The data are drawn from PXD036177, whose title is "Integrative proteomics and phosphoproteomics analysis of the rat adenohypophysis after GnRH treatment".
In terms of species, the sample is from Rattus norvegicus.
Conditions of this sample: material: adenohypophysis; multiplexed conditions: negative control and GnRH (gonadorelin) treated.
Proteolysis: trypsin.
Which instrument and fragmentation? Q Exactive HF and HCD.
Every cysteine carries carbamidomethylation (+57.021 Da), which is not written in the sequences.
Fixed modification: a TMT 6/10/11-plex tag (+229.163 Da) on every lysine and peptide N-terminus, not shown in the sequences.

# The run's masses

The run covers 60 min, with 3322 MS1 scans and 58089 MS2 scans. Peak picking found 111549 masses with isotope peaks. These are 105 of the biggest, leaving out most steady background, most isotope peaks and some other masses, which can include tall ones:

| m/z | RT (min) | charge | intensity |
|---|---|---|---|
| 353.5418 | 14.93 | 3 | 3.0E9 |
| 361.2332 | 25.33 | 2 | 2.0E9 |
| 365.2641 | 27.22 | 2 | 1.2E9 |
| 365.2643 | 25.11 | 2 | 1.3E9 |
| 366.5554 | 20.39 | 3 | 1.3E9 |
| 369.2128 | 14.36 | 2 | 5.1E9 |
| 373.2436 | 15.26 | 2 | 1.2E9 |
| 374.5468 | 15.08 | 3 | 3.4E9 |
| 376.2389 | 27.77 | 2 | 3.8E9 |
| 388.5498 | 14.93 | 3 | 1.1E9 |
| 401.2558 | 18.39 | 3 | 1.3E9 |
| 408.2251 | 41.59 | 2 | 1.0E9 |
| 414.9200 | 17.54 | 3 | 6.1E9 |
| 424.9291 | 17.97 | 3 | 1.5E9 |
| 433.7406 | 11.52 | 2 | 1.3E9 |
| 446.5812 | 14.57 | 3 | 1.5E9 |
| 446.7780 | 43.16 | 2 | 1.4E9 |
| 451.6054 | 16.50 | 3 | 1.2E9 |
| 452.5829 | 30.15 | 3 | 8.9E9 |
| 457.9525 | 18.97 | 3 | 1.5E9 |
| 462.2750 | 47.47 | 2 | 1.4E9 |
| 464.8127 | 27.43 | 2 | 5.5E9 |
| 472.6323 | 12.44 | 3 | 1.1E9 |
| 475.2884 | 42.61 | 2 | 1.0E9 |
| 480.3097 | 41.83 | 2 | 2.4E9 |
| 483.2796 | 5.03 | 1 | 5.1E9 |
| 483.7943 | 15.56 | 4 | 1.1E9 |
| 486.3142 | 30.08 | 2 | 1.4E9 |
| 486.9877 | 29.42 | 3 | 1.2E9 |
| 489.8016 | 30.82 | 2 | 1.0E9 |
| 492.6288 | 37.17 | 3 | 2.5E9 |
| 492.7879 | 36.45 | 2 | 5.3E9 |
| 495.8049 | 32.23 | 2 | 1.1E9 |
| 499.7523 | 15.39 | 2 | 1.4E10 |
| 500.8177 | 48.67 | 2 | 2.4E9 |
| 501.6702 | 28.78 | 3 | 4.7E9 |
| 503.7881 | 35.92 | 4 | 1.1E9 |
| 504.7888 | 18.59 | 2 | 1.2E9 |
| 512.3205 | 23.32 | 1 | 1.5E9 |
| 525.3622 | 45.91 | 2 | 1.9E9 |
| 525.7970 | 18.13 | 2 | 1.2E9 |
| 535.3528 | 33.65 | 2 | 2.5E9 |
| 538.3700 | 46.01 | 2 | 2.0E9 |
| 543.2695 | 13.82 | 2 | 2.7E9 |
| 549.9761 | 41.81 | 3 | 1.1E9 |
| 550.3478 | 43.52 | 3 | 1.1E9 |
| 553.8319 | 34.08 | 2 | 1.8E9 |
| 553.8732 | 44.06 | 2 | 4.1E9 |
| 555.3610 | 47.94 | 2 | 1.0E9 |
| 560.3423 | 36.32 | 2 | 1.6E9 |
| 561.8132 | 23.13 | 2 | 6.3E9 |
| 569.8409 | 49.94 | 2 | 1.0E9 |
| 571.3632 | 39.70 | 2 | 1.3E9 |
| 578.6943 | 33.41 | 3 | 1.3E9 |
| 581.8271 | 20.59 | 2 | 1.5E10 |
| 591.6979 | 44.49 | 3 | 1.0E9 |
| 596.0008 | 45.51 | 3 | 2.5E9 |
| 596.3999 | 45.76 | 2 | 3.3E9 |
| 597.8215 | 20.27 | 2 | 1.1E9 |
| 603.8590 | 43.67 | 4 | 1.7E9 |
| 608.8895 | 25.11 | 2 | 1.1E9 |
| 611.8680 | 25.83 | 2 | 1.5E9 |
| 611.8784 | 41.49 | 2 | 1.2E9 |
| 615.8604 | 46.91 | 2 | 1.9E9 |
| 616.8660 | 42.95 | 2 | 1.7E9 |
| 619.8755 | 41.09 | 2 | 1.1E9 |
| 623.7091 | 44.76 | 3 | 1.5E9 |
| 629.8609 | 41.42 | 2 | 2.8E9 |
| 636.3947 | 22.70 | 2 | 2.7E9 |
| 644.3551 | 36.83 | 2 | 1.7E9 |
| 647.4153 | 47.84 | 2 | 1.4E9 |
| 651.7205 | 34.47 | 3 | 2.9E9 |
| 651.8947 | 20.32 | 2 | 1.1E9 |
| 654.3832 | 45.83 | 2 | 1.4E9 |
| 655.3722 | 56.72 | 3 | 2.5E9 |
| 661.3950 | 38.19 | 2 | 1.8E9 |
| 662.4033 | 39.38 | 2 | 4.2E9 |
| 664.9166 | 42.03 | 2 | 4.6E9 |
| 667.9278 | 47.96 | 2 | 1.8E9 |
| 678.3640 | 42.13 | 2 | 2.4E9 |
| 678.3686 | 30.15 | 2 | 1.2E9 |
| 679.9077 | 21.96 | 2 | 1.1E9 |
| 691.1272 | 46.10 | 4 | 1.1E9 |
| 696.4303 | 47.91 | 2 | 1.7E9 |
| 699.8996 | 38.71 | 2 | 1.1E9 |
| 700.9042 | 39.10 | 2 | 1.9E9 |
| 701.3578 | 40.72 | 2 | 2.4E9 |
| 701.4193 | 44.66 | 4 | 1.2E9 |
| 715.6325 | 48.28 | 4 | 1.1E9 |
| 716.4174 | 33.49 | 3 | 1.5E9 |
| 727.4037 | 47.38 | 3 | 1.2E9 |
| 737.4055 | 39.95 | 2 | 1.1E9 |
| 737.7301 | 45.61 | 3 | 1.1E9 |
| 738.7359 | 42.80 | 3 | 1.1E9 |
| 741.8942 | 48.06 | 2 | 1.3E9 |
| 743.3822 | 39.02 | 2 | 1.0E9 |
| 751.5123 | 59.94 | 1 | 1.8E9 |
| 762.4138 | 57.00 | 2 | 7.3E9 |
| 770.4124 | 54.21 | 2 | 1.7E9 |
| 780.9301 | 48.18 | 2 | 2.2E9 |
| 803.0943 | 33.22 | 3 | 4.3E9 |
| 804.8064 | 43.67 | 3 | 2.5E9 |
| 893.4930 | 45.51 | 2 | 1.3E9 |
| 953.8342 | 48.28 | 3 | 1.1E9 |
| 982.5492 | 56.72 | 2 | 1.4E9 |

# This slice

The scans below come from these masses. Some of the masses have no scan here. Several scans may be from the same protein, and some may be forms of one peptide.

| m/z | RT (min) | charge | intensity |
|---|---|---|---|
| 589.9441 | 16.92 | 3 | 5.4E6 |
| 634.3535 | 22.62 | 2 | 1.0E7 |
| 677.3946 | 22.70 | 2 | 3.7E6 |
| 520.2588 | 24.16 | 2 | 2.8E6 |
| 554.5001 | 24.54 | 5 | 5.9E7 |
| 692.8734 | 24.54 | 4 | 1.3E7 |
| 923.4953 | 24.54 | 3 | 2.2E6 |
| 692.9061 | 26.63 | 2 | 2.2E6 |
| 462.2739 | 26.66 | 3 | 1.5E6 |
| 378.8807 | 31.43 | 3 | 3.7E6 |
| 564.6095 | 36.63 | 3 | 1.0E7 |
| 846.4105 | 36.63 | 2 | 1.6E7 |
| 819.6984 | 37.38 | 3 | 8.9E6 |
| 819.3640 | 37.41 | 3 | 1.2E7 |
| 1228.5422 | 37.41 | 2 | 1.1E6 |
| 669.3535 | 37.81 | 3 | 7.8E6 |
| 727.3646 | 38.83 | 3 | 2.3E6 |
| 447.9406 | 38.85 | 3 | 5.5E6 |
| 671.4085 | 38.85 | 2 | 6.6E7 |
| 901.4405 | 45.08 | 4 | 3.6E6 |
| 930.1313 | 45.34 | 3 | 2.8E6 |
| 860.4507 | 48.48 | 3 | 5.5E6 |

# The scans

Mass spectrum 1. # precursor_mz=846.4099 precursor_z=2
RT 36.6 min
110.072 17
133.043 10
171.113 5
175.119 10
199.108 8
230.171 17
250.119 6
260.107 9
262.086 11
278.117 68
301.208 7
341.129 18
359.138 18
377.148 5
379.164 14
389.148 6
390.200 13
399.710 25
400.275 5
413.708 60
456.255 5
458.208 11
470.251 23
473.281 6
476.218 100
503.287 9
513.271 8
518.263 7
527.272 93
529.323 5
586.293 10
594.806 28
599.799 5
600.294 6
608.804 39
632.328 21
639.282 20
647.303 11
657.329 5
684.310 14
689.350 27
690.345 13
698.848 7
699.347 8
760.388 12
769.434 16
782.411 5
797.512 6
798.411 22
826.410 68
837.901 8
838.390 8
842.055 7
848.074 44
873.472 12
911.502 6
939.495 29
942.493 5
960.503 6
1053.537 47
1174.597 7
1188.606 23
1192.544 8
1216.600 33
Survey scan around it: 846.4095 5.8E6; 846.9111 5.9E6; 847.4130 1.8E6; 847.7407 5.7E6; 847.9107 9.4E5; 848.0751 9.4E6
Likeliest peptide: CIEGHINYPTCV
ID confidence: high, 99%
Identified fragments: 278.117: y2 | 379.164: y3 | 476.218: y4 | 639.282: y5 | 390.200: b1 | 503.287: b2 | 632.328: b3 | 689.350: b4 | 826.410: b5 | 939.495: b6 | 470.251: b6 2+ | 1053.537: b7 | 527.272: b7 2+ | 1216.600: b8 | 608.804: b8 2+ | 657.329: b9 2+ | 260.107: y2-H2O | 458.208: y4-H2O | 518.263: b7-H2O 2+ | 599.799: b8-H2O 2+ | 600.294: b8-NH3 2+ | 698.848: b10-H2O 2+ | 699.347: b10-NH3 2+ | 798.411: a5 | 911.502: a6 | 1188.606: a8 | 837.901: p-NH3 2+ | 171.113: int(PT-CO) | 199.108: int(PT) | 262.086: int(TC) | 341.129: int(PTC-H2O) | 359.138: int(PTC) | 110.072: immonium H | 133.043: immonium C(cam) | 230.171: whole tag

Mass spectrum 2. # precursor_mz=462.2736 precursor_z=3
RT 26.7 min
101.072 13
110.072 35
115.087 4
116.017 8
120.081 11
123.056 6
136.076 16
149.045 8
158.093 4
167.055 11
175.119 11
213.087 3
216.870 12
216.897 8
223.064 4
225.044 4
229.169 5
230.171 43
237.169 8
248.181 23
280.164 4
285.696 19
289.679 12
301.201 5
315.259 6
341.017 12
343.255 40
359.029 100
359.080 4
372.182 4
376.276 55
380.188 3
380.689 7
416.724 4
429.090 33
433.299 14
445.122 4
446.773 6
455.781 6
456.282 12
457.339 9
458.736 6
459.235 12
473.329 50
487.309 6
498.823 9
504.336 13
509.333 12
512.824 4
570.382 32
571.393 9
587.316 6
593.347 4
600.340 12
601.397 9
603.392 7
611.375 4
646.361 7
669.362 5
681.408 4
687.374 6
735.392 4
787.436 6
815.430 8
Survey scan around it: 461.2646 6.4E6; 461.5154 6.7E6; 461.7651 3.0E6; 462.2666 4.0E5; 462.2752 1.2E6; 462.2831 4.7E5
Likeliest peptide: IPCSQPPK
ID confidence: high, 99%
Identified fragments: 376.276: y1 | 473.329: y2 | 237.169: y2 2+ | 570.382: y3 | 285.696: y3 2+ | 343.255: b1 | 600.340: b3 | 687.374: b4 | 815.430: b5 | 681.408: y4-NH3 | 669.362: b4-H2O | 315.259: a1 | 787.436: a5 | 101.072: immonium Q | 230.171: whole tag

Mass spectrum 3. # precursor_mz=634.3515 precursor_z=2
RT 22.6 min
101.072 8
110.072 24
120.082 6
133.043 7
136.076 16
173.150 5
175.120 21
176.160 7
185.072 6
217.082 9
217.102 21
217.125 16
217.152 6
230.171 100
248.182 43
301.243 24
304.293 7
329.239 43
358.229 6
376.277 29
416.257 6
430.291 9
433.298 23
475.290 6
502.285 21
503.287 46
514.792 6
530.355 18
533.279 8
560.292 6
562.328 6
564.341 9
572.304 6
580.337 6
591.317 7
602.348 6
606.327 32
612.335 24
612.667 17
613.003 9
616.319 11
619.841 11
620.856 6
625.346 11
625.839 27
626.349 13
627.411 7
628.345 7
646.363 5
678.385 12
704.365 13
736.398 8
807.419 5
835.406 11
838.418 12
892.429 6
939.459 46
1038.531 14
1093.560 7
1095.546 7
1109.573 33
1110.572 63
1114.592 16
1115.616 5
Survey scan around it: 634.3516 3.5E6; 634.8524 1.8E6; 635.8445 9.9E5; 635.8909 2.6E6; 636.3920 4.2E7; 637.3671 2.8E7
Likeliest peptide: VTCNMGK
ID confidence: high, 99%
Identified fragments: 376.277: y1 | 433.298: y2 | 564.341: y3 | 678.385: y4 | 838.418: y5 | 939.459: y6 | 329.239: b1 | 430.291: b2 | 704.365: b4 | 835.406: b5 | 892.429: b6 | 572.304: b3-H2O | 301.243: a1 | 562.328: a3 | 625.346: p-H2O 2+ | 625.839: p-NH3 2+ | 133.043: immonium C(cam) | 230.171: whole tag

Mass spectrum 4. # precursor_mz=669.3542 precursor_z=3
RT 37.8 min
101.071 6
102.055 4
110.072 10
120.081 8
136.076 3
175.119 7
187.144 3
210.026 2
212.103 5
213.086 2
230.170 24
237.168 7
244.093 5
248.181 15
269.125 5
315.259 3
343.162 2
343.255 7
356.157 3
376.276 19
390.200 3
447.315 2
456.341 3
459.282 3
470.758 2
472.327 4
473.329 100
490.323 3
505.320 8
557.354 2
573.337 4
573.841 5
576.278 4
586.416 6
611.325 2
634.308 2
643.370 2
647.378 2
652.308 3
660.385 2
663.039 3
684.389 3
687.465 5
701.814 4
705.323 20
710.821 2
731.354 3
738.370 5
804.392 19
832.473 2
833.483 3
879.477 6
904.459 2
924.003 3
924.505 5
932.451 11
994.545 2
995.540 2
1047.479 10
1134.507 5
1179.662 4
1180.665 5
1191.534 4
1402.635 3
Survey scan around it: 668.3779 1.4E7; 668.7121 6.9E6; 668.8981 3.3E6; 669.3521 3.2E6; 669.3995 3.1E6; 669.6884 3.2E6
Likeliest peptide: CWEVQDSGQTIPK
ID confidence: high, 99%
Identified fragments: 376.276: y1 | 473.329: y2 | 237.168: y2 2+ | 586.416: y3 | 687.465: y4 | 390.200: b1 | 576.278: b2 | 705.323: b3 | 804.392: b4 | 932.451: b5 | 1047.479: b6 | 1134.507: b7 | 1191.534: b8 | 1402.635: b10-H2O | 904.459: a5 | 244.093: int(QD) | 343.162: int(VQD) | 101.071: immonium Q | 102.055: immonium E | 230.170: whole tag

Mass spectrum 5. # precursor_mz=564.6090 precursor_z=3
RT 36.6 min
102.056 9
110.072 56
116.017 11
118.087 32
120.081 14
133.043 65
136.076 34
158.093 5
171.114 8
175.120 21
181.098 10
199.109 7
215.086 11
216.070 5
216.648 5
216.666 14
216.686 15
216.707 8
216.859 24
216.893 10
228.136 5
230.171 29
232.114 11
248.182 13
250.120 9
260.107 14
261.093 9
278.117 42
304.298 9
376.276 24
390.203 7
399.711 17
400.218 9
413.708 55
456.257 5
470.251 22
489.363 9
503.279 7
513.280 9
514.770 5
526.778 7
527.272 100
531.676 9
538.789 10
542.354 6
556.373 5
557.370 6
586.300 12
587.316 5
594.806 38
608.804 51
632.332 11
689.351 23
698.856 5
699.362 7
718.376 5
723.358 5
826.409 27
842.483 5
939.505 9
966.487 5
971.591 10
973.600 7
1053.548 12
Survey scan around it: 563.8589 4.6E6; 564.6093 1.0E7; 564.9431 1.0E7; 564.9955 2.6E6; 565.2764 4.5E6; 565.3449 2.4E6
The same neutral mass as scan 1, at another charge and at about the same time. The peaks in common include that scan's b4, b5, b6, b6 2+, b7, b7 2+, b8 2+ and y2.
Likeliest peptide: CIEGHINYPTCV
ID confidence: high, 99%
Identified fragments: 118.087: y1 | 278.117: y2 | 390.203: b1 | 503.279: b2 | 632.332: b3 | 689.351: b4 | 826.409: b5 | 413.708: b5 2+ | 939.505: b6 | 470.251: b6 2+ | 1053.548: b7 | 527.272: b7 2+ | 608.804: b8 2+ | 260.107: y2-H2O | 698.856: b10-H2O 2+ | 171.114: int(PT-CO) | 181.098: int(PT-H2O) | 199.109: int(PT) | 228.136: int(IN) | 102.056: immonium E | 110.072: immonium H | 133.043: immonium C(cam) | 136.076: immonium Y | 230.171: whole tag | 699.362: b10-H2O 2+ isotope

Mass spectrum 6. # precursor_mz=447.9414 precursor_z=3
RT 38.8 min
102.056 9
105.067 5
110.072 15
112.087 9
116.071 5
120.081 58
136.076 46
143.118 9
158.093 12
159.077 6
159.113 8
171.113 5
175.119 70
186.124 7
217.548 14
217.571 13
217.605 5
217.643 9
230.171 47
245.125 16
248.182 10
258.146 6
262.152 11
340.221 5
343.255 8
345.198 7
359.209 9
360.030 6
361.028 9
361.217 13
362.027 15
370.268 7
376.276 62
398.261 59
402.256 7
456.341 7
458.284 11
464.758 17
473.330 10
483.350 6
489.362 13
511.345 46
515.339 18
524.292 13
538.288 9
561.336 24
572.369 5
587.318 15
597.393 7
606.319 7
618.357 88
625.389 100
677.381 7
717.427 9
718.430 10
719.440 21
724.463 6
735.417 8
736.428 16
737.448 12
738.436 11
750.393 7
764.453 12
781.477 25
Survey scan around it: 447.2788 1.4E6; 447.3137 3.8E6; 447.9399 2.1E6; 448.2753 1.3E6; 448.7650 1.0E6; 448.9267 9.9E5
Likeliest peptide: PAINVGLSVSR
ID confidence: high, 99%
Identified fragments: 175.119: y1 | 262.152: y2 | 361.217: y3 | 561.336: y5 | 618.357: y6 | 717.427: y7 | 398.261: b2 | 511.345: b3 | 625.389: b4 | 724.463: b5 | 781.477: b6 | 158.093: y1-NH3 | 245.125: y2-NH3 | 764.453: b6-NH3 | 370.268: a2 | 483.350: a3 | 597.393: a4 | 143.118: int(GL-CO) | 171.113: int(GL) | 258.146: int(GLS) | 112.087: immonium R-NH3 | 230.171: whole tag

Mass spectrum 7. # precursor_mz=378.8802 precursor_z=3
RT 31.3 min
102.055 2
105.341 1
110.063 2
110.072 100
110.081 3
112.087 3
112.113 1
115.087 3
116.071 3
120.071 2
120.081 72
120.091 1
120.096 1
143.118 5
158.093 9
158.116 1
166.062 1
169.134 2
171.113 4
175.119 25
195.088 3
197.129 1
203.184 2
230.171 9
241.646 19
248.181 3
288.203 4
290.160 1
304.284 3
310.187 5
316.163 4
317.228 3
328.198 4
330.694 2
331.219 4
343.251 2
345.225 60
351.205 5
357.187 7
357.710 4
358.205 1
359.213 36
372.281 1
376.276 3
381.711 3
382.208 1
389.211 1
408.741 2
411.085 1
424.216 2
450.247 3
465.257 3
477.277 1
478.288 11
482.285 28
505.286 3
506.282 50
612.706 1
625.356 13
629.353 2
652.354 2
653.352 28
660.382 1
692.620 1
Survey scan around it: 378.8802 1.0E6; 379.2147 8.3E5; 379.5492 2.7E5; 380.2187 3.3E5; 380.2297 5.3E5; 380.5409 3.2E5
Likeliest peptide: EFFHGLR
ID confidence: high, 99%
Identified fragments: 175.119: y1 | 288.203: y2 | 345.225: y3 | 482.285: y4 | 241.646: y4 2+ | 629.353: y5 | 359.213: b1 | 506.282: b2 | 653.352: b3 | 424.216: b5 2+ | 158.093: y1-NH3 | 328.198: y3-NH3 | 465.257: y4-NH3 | 331.219: a1 | 478.288: a2 | 625.356: a3 | 143.118: int(GL-CO) | 171.113: int(GL) | 195.088: int(HG) | 102.055: immonium E | 110.072: immonium H | 112.087: immonium R-NH3 | 120.081: immonium F | 230.171: whole tag

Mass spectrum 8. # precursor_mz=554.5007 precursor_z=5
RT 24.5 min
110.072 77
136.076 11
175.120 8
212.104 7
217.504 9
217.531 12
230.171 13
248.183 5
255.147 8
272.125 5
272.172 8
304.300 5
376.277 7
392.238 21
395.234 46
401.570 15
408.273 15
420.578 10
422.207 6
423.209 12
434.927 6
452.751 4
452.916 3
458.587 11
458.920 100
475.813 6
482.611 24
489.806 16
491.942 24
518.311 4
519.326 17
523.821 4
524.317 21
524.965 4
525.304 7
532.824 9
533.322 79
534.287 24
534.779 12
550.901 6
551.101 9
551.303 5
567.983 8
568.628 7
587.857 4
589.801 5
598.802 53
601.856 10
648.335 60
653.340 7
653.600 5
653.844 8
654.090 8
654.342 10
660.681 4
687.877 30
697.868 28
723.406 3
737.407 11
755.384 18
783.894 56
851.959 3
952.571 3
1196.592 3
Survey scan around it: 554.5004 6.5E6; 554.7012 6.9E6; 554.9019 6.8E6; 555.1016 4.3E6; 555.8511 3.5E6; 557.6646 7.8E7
Likeliest peptide: KVEYSHGDVVEYDCKPR
ID confidence: high, 99%
Identified fragments: 175.120: y1 | 272.172: y2 | 395.234: y4 2+ | 452.751: y5 2+ | 534.287: y6 2+ | 1196.592: y7 | 598.802: y7 2+ | 648.335: y8 2+ | 697.868: y9 2+ | 755.384: y10 2+ | 783.894: y11 2+ | 408.273: b3 2+ | 489.806: b4 2+ | 533.322: b5 2+ | 601.856: b6 2+ | 401.570: b6 3+ | 420.578: b7 3+ | 687.877: b8 2+ | 458.920: b8 3+ | 737.407: b9 2+ | 491.942: b9 3+ | 524.965: b10 3+ | 567.983: b11 3+ | 660.681: b13 3+ | 255.147: y2-NH3 | 589.801: y7-H2O 2+ | 524.317: b5-H2O 2+ | 550.901: p-H2O 5+ | 551.101: p-NH3 5+ | 272.125: int(GDV) | 110.072: immonium H | 136.076: immonium Y | 230.171: whole tag | 525.304: b10 3+ isotope | 551.303: p-NH3 5+ isotope

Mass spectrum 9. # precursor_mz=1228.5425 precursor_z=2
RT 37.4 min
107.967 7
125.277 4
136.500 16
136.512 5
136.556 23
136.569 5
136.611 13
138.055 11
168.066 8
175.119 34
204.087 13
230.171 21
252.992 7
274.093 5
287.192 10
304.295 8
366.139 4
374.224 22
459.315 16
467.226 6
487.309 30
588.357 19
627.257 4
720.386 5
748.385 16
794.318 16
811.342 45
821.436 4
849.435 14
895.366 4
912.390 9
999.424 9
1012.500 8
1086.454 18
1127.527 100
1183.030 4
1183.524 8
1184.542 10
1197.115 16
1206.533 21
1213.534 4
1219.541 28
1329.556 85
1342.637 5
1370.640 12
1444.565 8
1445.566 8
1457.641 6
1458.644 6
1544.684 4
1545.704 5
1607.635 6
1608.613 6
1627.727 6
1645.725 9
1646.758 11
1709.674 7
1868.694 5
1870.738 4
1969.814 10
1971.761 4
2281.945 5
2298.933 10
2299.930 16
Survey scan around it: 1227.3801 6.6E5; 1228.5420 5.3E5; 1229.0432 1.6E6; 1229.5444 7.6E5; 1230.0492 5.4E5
Likeliest peptide: GSITCTYDGWSSTPSCYER
ID confidence: high, 99%
Identified fragments: 175.119: y1 | 467.226: y3 | 627.257: y4 | 811.342: y6 | 912.390: y7 | 999.424: y8 | 1086.454: y9 | 1329.556: y11 | 1607.635: y13 | 287.192: b1 | 374.224: b2 | 487.309: b3 | 588.357: b4 | 748.385: b5 | 849.435: b6 | 1012.500: b7 | 1127.527: b8 | 1184.542: b9 | 1544.684: b12 | 1645.725: b13 | 2281.945: b18 | 794.318: y6-NH3 | 895.366: y7-NH3 | 1627.727: b13-H2O | 459.315: a3 | 821.436: a6 | 1219.541: p-H2O 2+ | 230.171: whole tag

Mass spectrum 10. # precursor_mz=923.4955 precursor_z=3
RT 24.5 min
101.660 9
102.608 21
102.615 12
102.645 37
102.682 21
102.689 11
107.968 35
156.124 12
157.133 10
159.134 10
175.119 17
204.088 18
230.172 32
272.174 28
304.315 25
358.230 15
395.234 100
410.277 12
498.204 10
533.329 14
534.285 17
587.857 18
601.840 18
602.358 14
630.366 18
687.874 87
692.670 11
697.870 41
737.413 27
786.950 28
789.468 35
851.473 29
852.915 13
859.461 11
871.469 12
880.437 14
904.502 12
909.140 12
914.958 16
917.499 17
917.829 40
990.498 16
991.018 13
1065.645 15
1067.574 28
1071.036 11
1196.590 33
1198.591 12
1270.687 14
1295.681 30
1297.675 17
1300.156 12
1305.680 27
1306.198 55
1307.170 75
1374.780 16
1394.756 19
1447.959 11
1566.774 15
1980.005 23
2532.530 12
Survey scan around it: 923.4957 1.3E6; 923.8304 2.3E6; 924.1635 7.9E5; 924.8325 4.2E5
The same neutral mass as scan 8, at another charge and at about the same time. Recurring here: that scan's b8 2+, b9 2+, y1, y2, y4 2+, y6 2+, y7 and y9 2+.
Likeliest peptide: KVEYSHGDVVEYDCKPR
ID confidence: high, 99%
Identified fragments: 175.119: y1 | 272.174: y2 | 789.468: y4 | 395.234: y4 2+ | 904.502: y5 | 1067.574: y6 | 534.285: y6 2+ | 1196.590: y7 | 1295.681: y8 | 1394.756: y9 | 697.870: y9 2+ | 1566.774: y11 | 1065.645: b5 | 533.329: b5 2+ | 601.840: b6 2+ | 630.366: b7 2+ | 687.874: b8 2+ | 737.413: b9 2+ | 786.950: b10 2+ | 851.473: b11 2+ | 1980.005: b13 | 990.498: b13 2+ | 1297.675: b16 2+ | 917.499: p-H2O 3+ | 917.829: p-NH3 3+ | 230.172: whole tag

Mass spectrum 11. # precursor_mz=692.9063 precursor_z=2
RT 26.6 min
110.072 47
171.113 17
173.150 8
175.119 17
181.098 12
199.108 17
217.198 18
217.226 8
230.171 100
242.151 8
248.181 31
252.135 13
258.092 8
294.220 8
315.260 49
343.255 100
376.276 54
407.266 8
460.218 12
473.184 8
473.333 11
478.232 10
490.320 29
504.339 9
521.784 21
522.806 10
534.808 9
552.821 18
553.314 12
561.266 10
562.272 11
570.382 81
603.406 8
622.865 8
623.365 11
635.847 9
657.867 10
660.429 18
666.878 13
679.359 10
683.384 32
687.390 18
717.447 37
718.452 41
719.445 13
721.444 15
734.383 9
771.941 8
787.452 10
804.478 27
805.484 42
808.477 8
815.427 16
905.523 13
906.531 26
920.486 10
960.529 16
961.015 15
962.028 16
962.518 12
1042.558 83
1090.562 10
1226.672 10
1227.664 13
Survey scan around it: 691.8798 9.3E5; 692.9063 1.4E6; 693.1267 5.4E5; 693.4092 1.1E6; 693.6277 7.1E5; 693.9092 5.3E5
The same neutral mass as scan 2, at another charge and at about the same time. Recurring here: scan 2's b1, b5, y1, y2 and y3.
Likeliest peptide: IPCSQPPK
ID confidence: fairly high, 85%
Identified fragments: 376.276: y1 | 473.333: y2 | 570.382: y3 | 1042.558: y7 | 521.784: y7 2+ | 343.255: b1 | 815.427: b5 | 315.260: a1 | 473.184: int(PCSQ) | 230.171: whole tag

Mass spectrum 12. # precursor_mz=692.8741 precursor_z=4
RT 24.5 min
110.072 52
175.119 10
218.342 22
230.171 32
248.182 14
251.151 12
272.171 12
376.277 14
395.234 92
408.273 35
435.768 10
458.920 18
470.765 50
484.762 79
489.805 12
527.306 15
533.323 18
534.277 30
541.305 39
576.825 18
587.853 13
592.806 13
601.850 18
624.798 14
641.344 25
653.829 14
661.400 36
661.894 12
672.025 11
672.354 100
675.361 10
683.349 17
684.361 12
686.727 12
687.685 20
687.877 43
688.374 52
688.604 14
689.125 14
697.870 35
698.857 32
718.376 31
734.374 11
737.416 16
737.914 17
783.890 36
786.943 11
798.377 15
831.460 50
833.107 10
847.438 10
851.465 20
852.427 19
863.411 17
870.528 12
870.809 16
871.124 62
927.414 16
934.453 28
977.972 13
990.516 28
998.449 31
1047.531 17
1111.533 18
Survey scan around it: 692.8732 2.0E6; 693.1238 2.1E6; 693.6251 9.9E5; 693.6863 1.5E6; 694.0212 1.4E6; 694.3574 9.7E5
The same neutral mass as scan 8, in a different charge state and at about the same time. Shared peaks include scan 8's b8 3+, b9 2+, y1, y2, y4 2+, y6 2+, y9 2+ and y11 2+.
Likeliest peptide: KVEYSHGDVVEYDCKPR
ID confidence: high, 99%
Identified fragments: 175.119: y1 | 272.171: y2 | 395.234: y4 2+ | 534.277: y6 2+ | 697.870: y9 2+ | 783.890: y11 2+ | 852.427: y12 2+ | 408.273: b3 2+ | 489.805: b4 2+ | 533.323: b5 2+ | 601.850: b6 2+ | 687.877: b8 2+ | 458.920: b8 3+ | 737.416: b9 2+ | 786.943: b10 2+ | 851.465: b11 2+ | 990.516: b13 2+ | 833.107: b15 3+ | 688.374: p-H2O 4+ | 110.072: immonium H | 230.171: whole tag | 737.914: b9 2+ isotope
Another precursor seems to contribute: YSTHLHLAEDCM(+15.99)K, charge 3, m/z 693.69; its peaks: 376.277: y1 | 718.376: b4 | 831.460: b5 | 927.414: y5 | 998.449: y6 | 1111.533: y7

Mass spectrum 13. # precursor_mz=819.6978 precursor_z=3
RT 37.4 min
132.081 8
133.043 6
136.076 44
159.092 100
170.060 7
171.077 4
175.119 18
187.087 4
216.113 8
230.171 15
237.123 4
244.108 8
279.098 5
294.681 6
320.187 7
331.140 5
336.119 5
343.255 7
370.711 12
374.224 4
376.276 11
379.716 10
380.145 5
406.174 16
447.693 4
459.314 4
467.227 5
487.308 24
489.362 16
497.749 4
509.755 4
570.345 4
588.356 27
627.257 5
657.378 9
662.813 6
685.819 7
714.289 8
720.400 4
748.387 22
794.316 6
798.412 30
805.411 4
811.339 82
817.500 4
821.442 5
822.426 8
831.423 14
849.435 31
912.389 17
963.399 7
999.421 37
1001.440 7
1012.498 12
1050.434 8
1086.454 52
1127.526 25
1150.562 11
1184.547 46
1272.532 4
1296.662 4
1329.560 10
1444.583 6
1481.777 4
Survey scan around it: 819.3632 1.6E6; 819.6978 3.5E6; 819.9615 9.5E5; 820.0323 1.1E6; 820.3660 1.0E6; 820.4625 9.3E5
Likeliest peptide: GSITCTYDGWSSTPSCYER at M+1
ID confidence: high, 99%
Identified fragments: 175.119: y1 | 467.227: y3 | 627.257: y4 | 714.289: y5 | 811.339: y6 | 406.174: y6 2+ | 912.389: y7 | 999.421: y8 | 1086.454: y9 | 1272.532: y10 | 1329.560: y11 | 1444.583: y12 | 374.224: b2 | 487.308: b3 | 588.356: b4 | 748.387: b5 | 849.435: b6 | 1012.498: b7 | 1127.526: b8 | 1184.547: b9 | 794.316: y6-NH3 | 447.693: y7-H2O 2+ | 570.345: b4-H2O | 831.423: b6-H2O | 459.314: a3 | 821.442: a6 | 216.113: int(GW-CO) | 244.108: int(GW) | 279.098: int(YD) | 331.140: int(GWS) | 336.119: int(YDG) | 380.145: int(TYD) | 133.043: immonium C(cam) | 136.076: immonium Y | 159.092: immonium W | 230.171: whole tag

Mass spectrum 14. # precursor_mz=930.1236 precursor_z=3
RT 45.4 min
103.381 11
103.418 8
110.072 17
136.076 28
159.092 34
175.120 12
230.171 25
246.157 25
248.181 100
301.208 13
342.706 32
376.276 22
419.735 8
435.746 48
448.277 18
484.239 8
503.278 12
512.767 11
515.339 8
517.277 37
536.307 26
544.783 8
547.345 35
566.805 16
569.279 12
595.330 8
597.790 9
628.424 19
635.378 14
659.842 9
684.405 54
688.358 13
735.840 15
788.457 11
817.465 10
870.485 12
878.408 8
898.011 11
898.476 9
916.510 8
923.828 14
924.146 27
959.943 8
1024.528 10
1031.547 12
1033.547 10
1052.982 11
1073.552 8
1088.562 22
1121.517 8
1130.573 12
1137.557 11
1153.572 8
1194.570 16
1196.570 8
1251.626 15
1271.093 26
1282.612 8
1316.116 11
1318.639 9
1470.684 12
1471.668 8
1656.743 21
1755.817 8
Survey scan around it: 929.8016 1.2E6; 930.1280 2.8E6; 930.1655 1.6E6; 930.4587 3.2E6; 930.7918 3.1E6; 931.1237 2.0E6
Likeliest peptide: VSVLCQDGYLTQ(+0.98)GPEEM(+15.99)VCK
ID confidence: medium, 70%
Alternatives: VSVLCQDGYLTQGPEEM(+15.99)VCK at M+1 [very low, 20%]
Identified fragments, taking the likeliest candidate: 376.276: y1 | 536.307: y2 | 635.378: y3 | 1137.557: y7 | 569.279: y7 2+ | 1194.570: y8 | 597.790: y8 2+ | 515.339: b3 | 628.424: b4 | 788.457: b5 | 916.510: b6 | 1031.547: b7 | 1088.562: b8 | 1251.626: b9 | 1073.552: y7-CH4SO | 1130.573: y8-CH4SO | 136.076: immonium Y | 230.171: whole tag

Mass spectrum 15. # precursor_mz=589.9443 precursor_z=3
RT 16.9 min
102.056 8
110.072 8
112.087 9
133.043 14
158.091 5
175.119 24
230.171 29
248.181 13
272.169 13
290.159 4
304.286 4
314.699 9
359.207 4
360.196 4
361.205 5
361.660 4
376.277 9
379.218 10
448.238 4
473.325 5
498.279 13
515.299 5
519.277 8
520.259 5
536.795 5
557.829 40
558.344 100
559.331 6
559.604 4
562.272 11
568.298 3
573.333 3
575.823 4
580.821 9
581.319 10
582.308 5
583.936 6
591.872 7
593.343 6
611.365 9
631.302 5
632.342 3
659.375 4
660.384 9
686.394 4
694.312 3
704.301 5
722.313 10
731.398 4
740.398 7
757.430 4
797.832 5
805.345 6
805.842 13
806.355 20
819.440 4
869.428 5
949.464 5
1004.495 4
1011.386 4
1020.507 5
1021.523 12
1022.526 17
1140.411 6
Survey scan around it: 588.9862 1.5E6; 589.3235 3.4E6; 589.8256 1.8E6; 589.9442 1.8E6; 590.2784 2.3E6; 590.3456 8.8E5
Likeliest peptide: MSNCCEEISRPR
ID confidence: high, 99%
Identified fragments: 175.119: y1 | 272.169: y2 | 515.299: y4 | 314.699: y5 2+ | 757.430: y6 | 379.218: y6 2+ | 704.301: y11 2+ | 361.205: b1 | 448.238: b2 | 562.272: b3 | 722.313: b4 | 1011.386: b6 | 1140.411: b7 | 158.091: y1-NH3 | 498.279: y4-NH3 | 611.365: y5-NH3 | 740.398: y6-NH3 | 869.428: y7-NH3 | 694.312: a4 | 583.936: p-H2O 3+ | 102.056: immonium E | 112.087: immonium R-NH3 | 133.043: immonium C(cam) | 230.171: whole tag

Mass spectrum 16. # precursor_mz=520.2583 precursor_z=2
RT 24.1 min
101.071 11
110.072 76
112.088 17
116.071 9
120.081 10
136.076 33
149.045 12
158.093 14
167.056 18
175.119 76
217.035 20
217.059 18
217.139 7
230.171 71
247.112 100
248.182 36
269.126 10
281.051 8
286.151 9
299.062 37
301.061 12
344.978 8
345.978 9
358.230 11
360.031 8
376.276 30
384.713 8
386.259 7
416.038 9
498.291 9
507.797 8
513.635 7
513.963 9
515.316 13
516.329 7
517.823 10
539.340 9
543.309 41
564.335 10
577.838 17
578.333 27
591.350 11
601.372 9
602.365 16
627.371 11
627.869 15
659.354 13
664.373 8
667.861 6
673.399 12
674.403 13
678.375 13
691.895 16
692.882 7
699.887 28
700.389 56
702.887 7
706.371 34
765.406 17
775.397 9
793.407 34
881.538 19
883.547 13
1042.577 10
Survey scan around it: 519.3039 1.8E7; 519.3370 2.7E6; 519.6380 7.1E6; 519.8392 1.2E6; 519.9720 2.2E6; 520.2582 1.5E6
Likeliest peptide: QGQYSPM
ID confidence: fairly high, 90%
Identified fragments: 247.112: y2 | 358.230: b1 | 543.309: b3 | 706.371: b4 | 793.407: b5 | 775.397: b5-H2O | 515.316: a3 | 678.375: a4 | 765.406: a5 | 101.071: immonium Q | 136.076: immonium Y | 230.171: whole tag

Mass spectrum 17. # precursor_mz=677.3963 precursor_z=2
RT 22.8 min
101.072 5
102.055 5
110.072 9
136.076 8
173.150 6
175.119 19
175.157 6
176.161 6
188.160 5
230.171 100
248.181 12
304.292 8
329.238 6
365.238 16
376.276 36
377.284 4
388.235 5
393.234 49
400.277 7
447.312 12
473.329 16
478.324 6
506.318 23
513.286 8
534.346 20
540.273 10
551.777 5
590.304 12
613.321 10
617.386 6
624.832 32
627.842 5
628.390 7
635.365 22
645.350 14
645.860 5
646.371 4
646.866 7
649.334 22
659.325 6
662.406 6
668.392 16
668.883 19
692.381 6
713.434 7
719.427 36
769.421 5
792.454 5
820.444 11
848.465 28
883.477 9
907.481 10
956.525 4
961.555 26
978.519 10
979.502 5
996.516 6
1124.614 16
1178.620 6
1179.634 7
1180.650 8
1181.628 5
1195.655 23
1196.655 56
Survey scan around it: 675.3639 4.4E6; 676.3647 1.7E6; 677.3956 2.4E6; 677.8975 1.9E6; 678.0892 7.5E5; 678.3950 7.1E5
Likeliest peptide: YIEGQSAK
ID confidence: high, 99%
Identified fragments: 376.276: y1 | 447.312: y2 | 534.346: y3 | 662.406: y4 | 719.427: y5 | 848.465: y6 | 961.555: y7 | 393.234: b1 | 506.318: b2 | 635.365: b3 | 692.381: b4 | 820.444: b5 | 907.481: b6 | 978.519: b7 | 365.238: a1 | 478.324: a2 | 668.392: p-H2O 2+ | 668.883: p-NH3 2+ | 101.072: immonium Q | 102.055: immonium E | 136.076: immonium Y | 230.171: whole tag

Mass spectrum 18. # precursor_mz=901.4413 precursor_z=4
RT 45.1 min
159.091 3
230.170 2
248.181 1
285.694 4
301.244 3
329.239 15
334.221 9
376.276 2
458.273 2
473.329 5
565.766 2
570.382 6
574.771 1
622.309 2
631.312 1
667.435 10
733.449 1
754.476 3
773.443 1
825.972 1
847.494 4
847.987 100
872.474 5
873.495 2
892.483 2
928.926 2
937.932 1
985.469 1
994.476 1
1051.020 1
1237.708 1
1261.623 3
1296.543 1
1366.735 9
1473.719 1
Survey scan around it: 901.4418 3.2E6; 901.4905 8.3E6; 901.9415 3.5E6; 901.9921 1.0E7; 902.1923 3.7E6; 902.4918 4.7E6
Likeliest peptide: VQCHSGYSLPN(+0.98)GQDTILCTENGWSPPPK at M+1
ID confidence: fairly high, 85%
Identified fragments: 376.276: y1 | 473.329: y2 | 570.382: y3 | 285.694: y3 2+ | 667.435: y4 | 334.221: y4 2+ | 329.239: b1 | 574.771: b8 2+ | 1261.623: b9 | 631.312: b9 2+ | 937.932: b15 2+ | 994.476: b16 2+ | 1051.020: b17 2+ | 565.766: b8-H2O 2+ | 622.309: b9-H2O 2+ | 928.926: b15-H2O 2+ | 985.469: b16-H2O 2+ | 301.244: a1 | 159.091: immonium W | 230.170: whole tag

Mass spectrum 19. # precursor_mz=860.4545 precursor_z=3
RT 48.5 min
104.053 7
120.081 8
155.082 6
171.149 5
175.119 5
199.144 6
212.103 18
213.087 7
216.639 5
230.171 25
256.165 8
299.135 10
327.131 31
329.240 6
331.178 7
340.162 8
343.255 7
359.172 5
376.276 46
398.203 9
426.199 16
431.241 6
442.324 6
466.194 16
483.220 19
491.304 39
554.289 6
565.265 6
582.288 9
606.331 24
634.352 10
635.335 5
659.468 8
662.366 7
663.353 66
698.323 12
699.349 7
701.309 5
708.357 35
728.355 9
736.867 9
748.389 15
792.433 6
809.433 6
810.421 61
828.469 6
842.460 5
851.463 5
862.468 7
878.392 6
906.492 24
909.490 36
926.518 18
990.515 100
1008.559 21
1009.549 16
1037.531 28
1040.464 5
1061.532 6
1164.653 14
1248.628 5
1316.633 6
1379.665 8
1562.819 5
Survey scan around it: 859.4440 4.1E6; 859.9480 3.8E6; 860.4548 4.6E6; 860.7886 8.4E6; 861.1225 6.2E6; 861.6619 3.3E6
Likeliest peptide: GM(+15.99)SLNLEPDNVGVVVFGN(+0.98)DK
ID confidence: high, 99%
Identified fragments: 376.276: y1 | 491.304: y2 | 606.331: y3 | 663.353: y4 | 810.421: y5 | 909.490: y6 | 1008.559: y7 | 1164.653: y9 | 748.389: b5 | 990.515: b7 | 1316.633: b10 | 926.518: b7-CH4SO | 171.149: int(VV-CO) | 199.144: int(VV) | 213.087: int(PD) | 256.165: int(VGV) | 327.131: int(PDN) | 426.199: int(PDNV) | 483.220: int(PDNVG) | 582.288: int(PDNVGV) | 104.053: immonium M | 120.081: immonium F | 230.171: whole tag

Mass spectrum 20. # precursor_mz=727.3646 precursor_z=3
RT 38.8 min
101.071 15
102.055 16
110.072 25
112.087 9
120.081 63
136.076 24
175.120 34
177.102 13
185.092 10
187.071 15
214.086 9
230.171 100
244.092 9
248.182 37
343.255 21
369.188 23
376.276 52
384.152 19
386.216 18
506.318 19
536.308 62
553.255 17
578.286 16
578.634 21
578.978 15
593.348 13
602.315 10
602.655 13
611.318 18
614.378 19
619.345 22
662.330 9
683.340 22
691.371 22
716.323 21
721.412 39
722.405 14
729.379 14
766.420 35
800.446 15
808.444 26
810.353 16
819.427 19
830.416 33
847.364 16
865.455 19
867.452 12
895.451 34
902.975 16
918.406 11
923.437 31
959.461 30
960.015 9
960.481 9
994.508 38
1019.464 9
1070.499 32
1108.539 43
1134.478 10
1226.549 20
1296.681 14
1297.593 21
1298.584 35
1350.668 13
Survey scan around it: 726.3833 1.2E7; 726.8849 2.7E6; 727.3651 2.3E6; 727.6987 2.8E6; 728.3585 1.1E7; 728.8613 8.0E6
Likeliest peptide: IYSQSGENIEFM(+15.99)CK
ID confidence: high, 99%
Identified fragments: 376.276: y1 | 536.308: y2 | 683.340: y3 | 830.416: y4 | 959.461: y5 | 343.255: b1 | 506.318: b2 | 593.348: b3 | 721.412: b4 | 808.444: b5 | 865.455: b6 | 994.508: b7 | 1108.539: b8 | 1350.668: b10 | 619.345: y3-CH4SO | 895.451: y5-CH4SO | 1297.593: y8-H2O | 1298.584: y8-NH3 | 101.071: immonium Q | 102.055: immonium E | 120.081: immonium F | 136.076: immonium Y | 230.171: whole tag

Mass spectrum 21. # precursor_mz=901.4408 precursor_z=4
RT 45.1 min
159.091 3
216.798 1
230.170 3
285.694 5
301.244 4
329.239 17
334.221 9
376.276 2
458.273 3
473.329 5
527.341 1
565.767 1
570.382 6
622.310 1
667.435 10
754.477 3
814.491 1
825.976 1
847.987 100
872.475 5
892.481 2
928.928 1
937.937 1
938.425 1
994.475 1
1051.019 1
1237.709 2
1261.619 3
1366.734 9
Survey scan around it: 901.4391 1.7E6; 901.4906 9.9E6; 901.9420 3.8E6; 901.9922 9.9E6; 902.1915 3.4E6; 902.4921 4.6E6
Likeliest peptide: VQCHSGYSLPN(+0.98)GQDTILCTENGWSPPPK at M+1
ID confidence: fairly high, 85%
Identified fragments: 376.276: y1 | 473.329: y2 | 570.382: y3 | 285.694: y3 2+ | 667.435: y4 | 334.221: y4 2+ | 329.239: b1 | 1261.619: b9 | 937.937: b15 2+ | 994.475: b16 2+ | 1051.019: b17 2+ | 565.767: b8-H2O 2+ | 622.310: b9-H2O 2+ | 928.928: b15-H2O 2+ | 301.244: a1 | 159.091: immonium W | 230.170: whole tag

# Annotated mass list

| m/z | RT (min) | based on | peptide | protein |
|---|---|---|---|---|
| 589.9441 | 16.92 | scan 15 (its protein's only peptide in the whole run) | MSNCCEEISRPR | Zdhhc21 (rests on one peptide) |
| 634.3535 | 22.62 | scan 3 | VTCNMGK | Cfh |
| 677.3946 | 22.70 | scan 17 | YIEGQSAK | Cfh |
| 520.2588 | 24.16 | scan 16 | QGQYSPM | Atp5f1a |
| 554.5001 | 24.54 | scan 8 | KVEYSHGDVVEYDCKPR | Cfh |
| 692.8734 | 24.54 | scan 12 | KVEYSHGDVVEYDCKPR | Cfh |
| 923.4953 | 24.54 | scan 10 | KVEYSHGDVVEYDCKPR | Cfh |
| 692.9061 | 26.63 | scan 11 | IPCSQPPK | Cfh |
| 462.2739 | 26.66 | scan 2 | IPCSQPPK | Cfh |
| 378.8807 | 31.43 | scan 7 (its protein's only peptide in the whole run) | EFFHGLR | Rbm12 (rests on one peptide) |
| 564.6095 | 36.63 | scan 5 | CIEGHINYPTCV | Cfh |
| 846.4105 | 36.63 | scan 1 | CIEGHINYPTCV | Cfh |
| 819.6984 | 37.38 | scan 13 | GSITCTYDGWSSTPSCYER at M+1 | Cfh |
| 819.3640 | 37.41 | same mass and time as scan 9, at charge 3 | GSITCTYDGWSSTPSCYER | Cfh |
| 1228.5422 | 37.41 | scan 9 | GSITCTYDGWSSTPSCYER | Cfh |
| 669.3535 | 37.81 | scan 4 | CWEVQDSGQTIPK | Rae1 |
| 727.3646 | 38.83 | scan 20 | IYSQSGENIEFM(+15.99)CK | Cfh |
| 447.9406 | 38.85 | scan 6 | PAINVGLSVSR | Atp5f1a |
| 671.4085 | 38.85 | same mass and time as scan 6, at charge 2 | PAINVGLSVSR | Atp5f1a |
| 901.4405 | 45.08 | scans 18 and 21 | VQCHSGYSLPN(+0.98)GQDTILCTENGWSPPPK at M+1 | Cfh |
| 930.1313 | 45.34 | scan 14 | VSVLCQDGYLTQ(+0.98)GPEEM(+15.99)VCK (uncertain) | Cfh |
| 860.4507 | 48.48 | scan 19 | GM(+15.99)SLNLEPDNVGVVVFGN(+0.98)DK | Atp5f1a |

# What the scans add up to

- Scans 1, 2, 3, 5, 8, 9, 10, 11, 12, 13, 14, 17, 18, 20 and 21: 9 peptides of Complement factor H (Cfh, Q91YB6). These scans cover residues 406-441, 549-567, 645-661, 834-853, 867-874, 919-925, 1196-1209 and 1225-1236 of its 1236 residues.
- Scans 6, 16 and 19: 3 peptides of ATP synthase F(1) complex subunit alpha, mitochondrial (Atp5f1a, P15999). These scans cover residues 104-123, 406-416 and 473-479 of its 553 residues.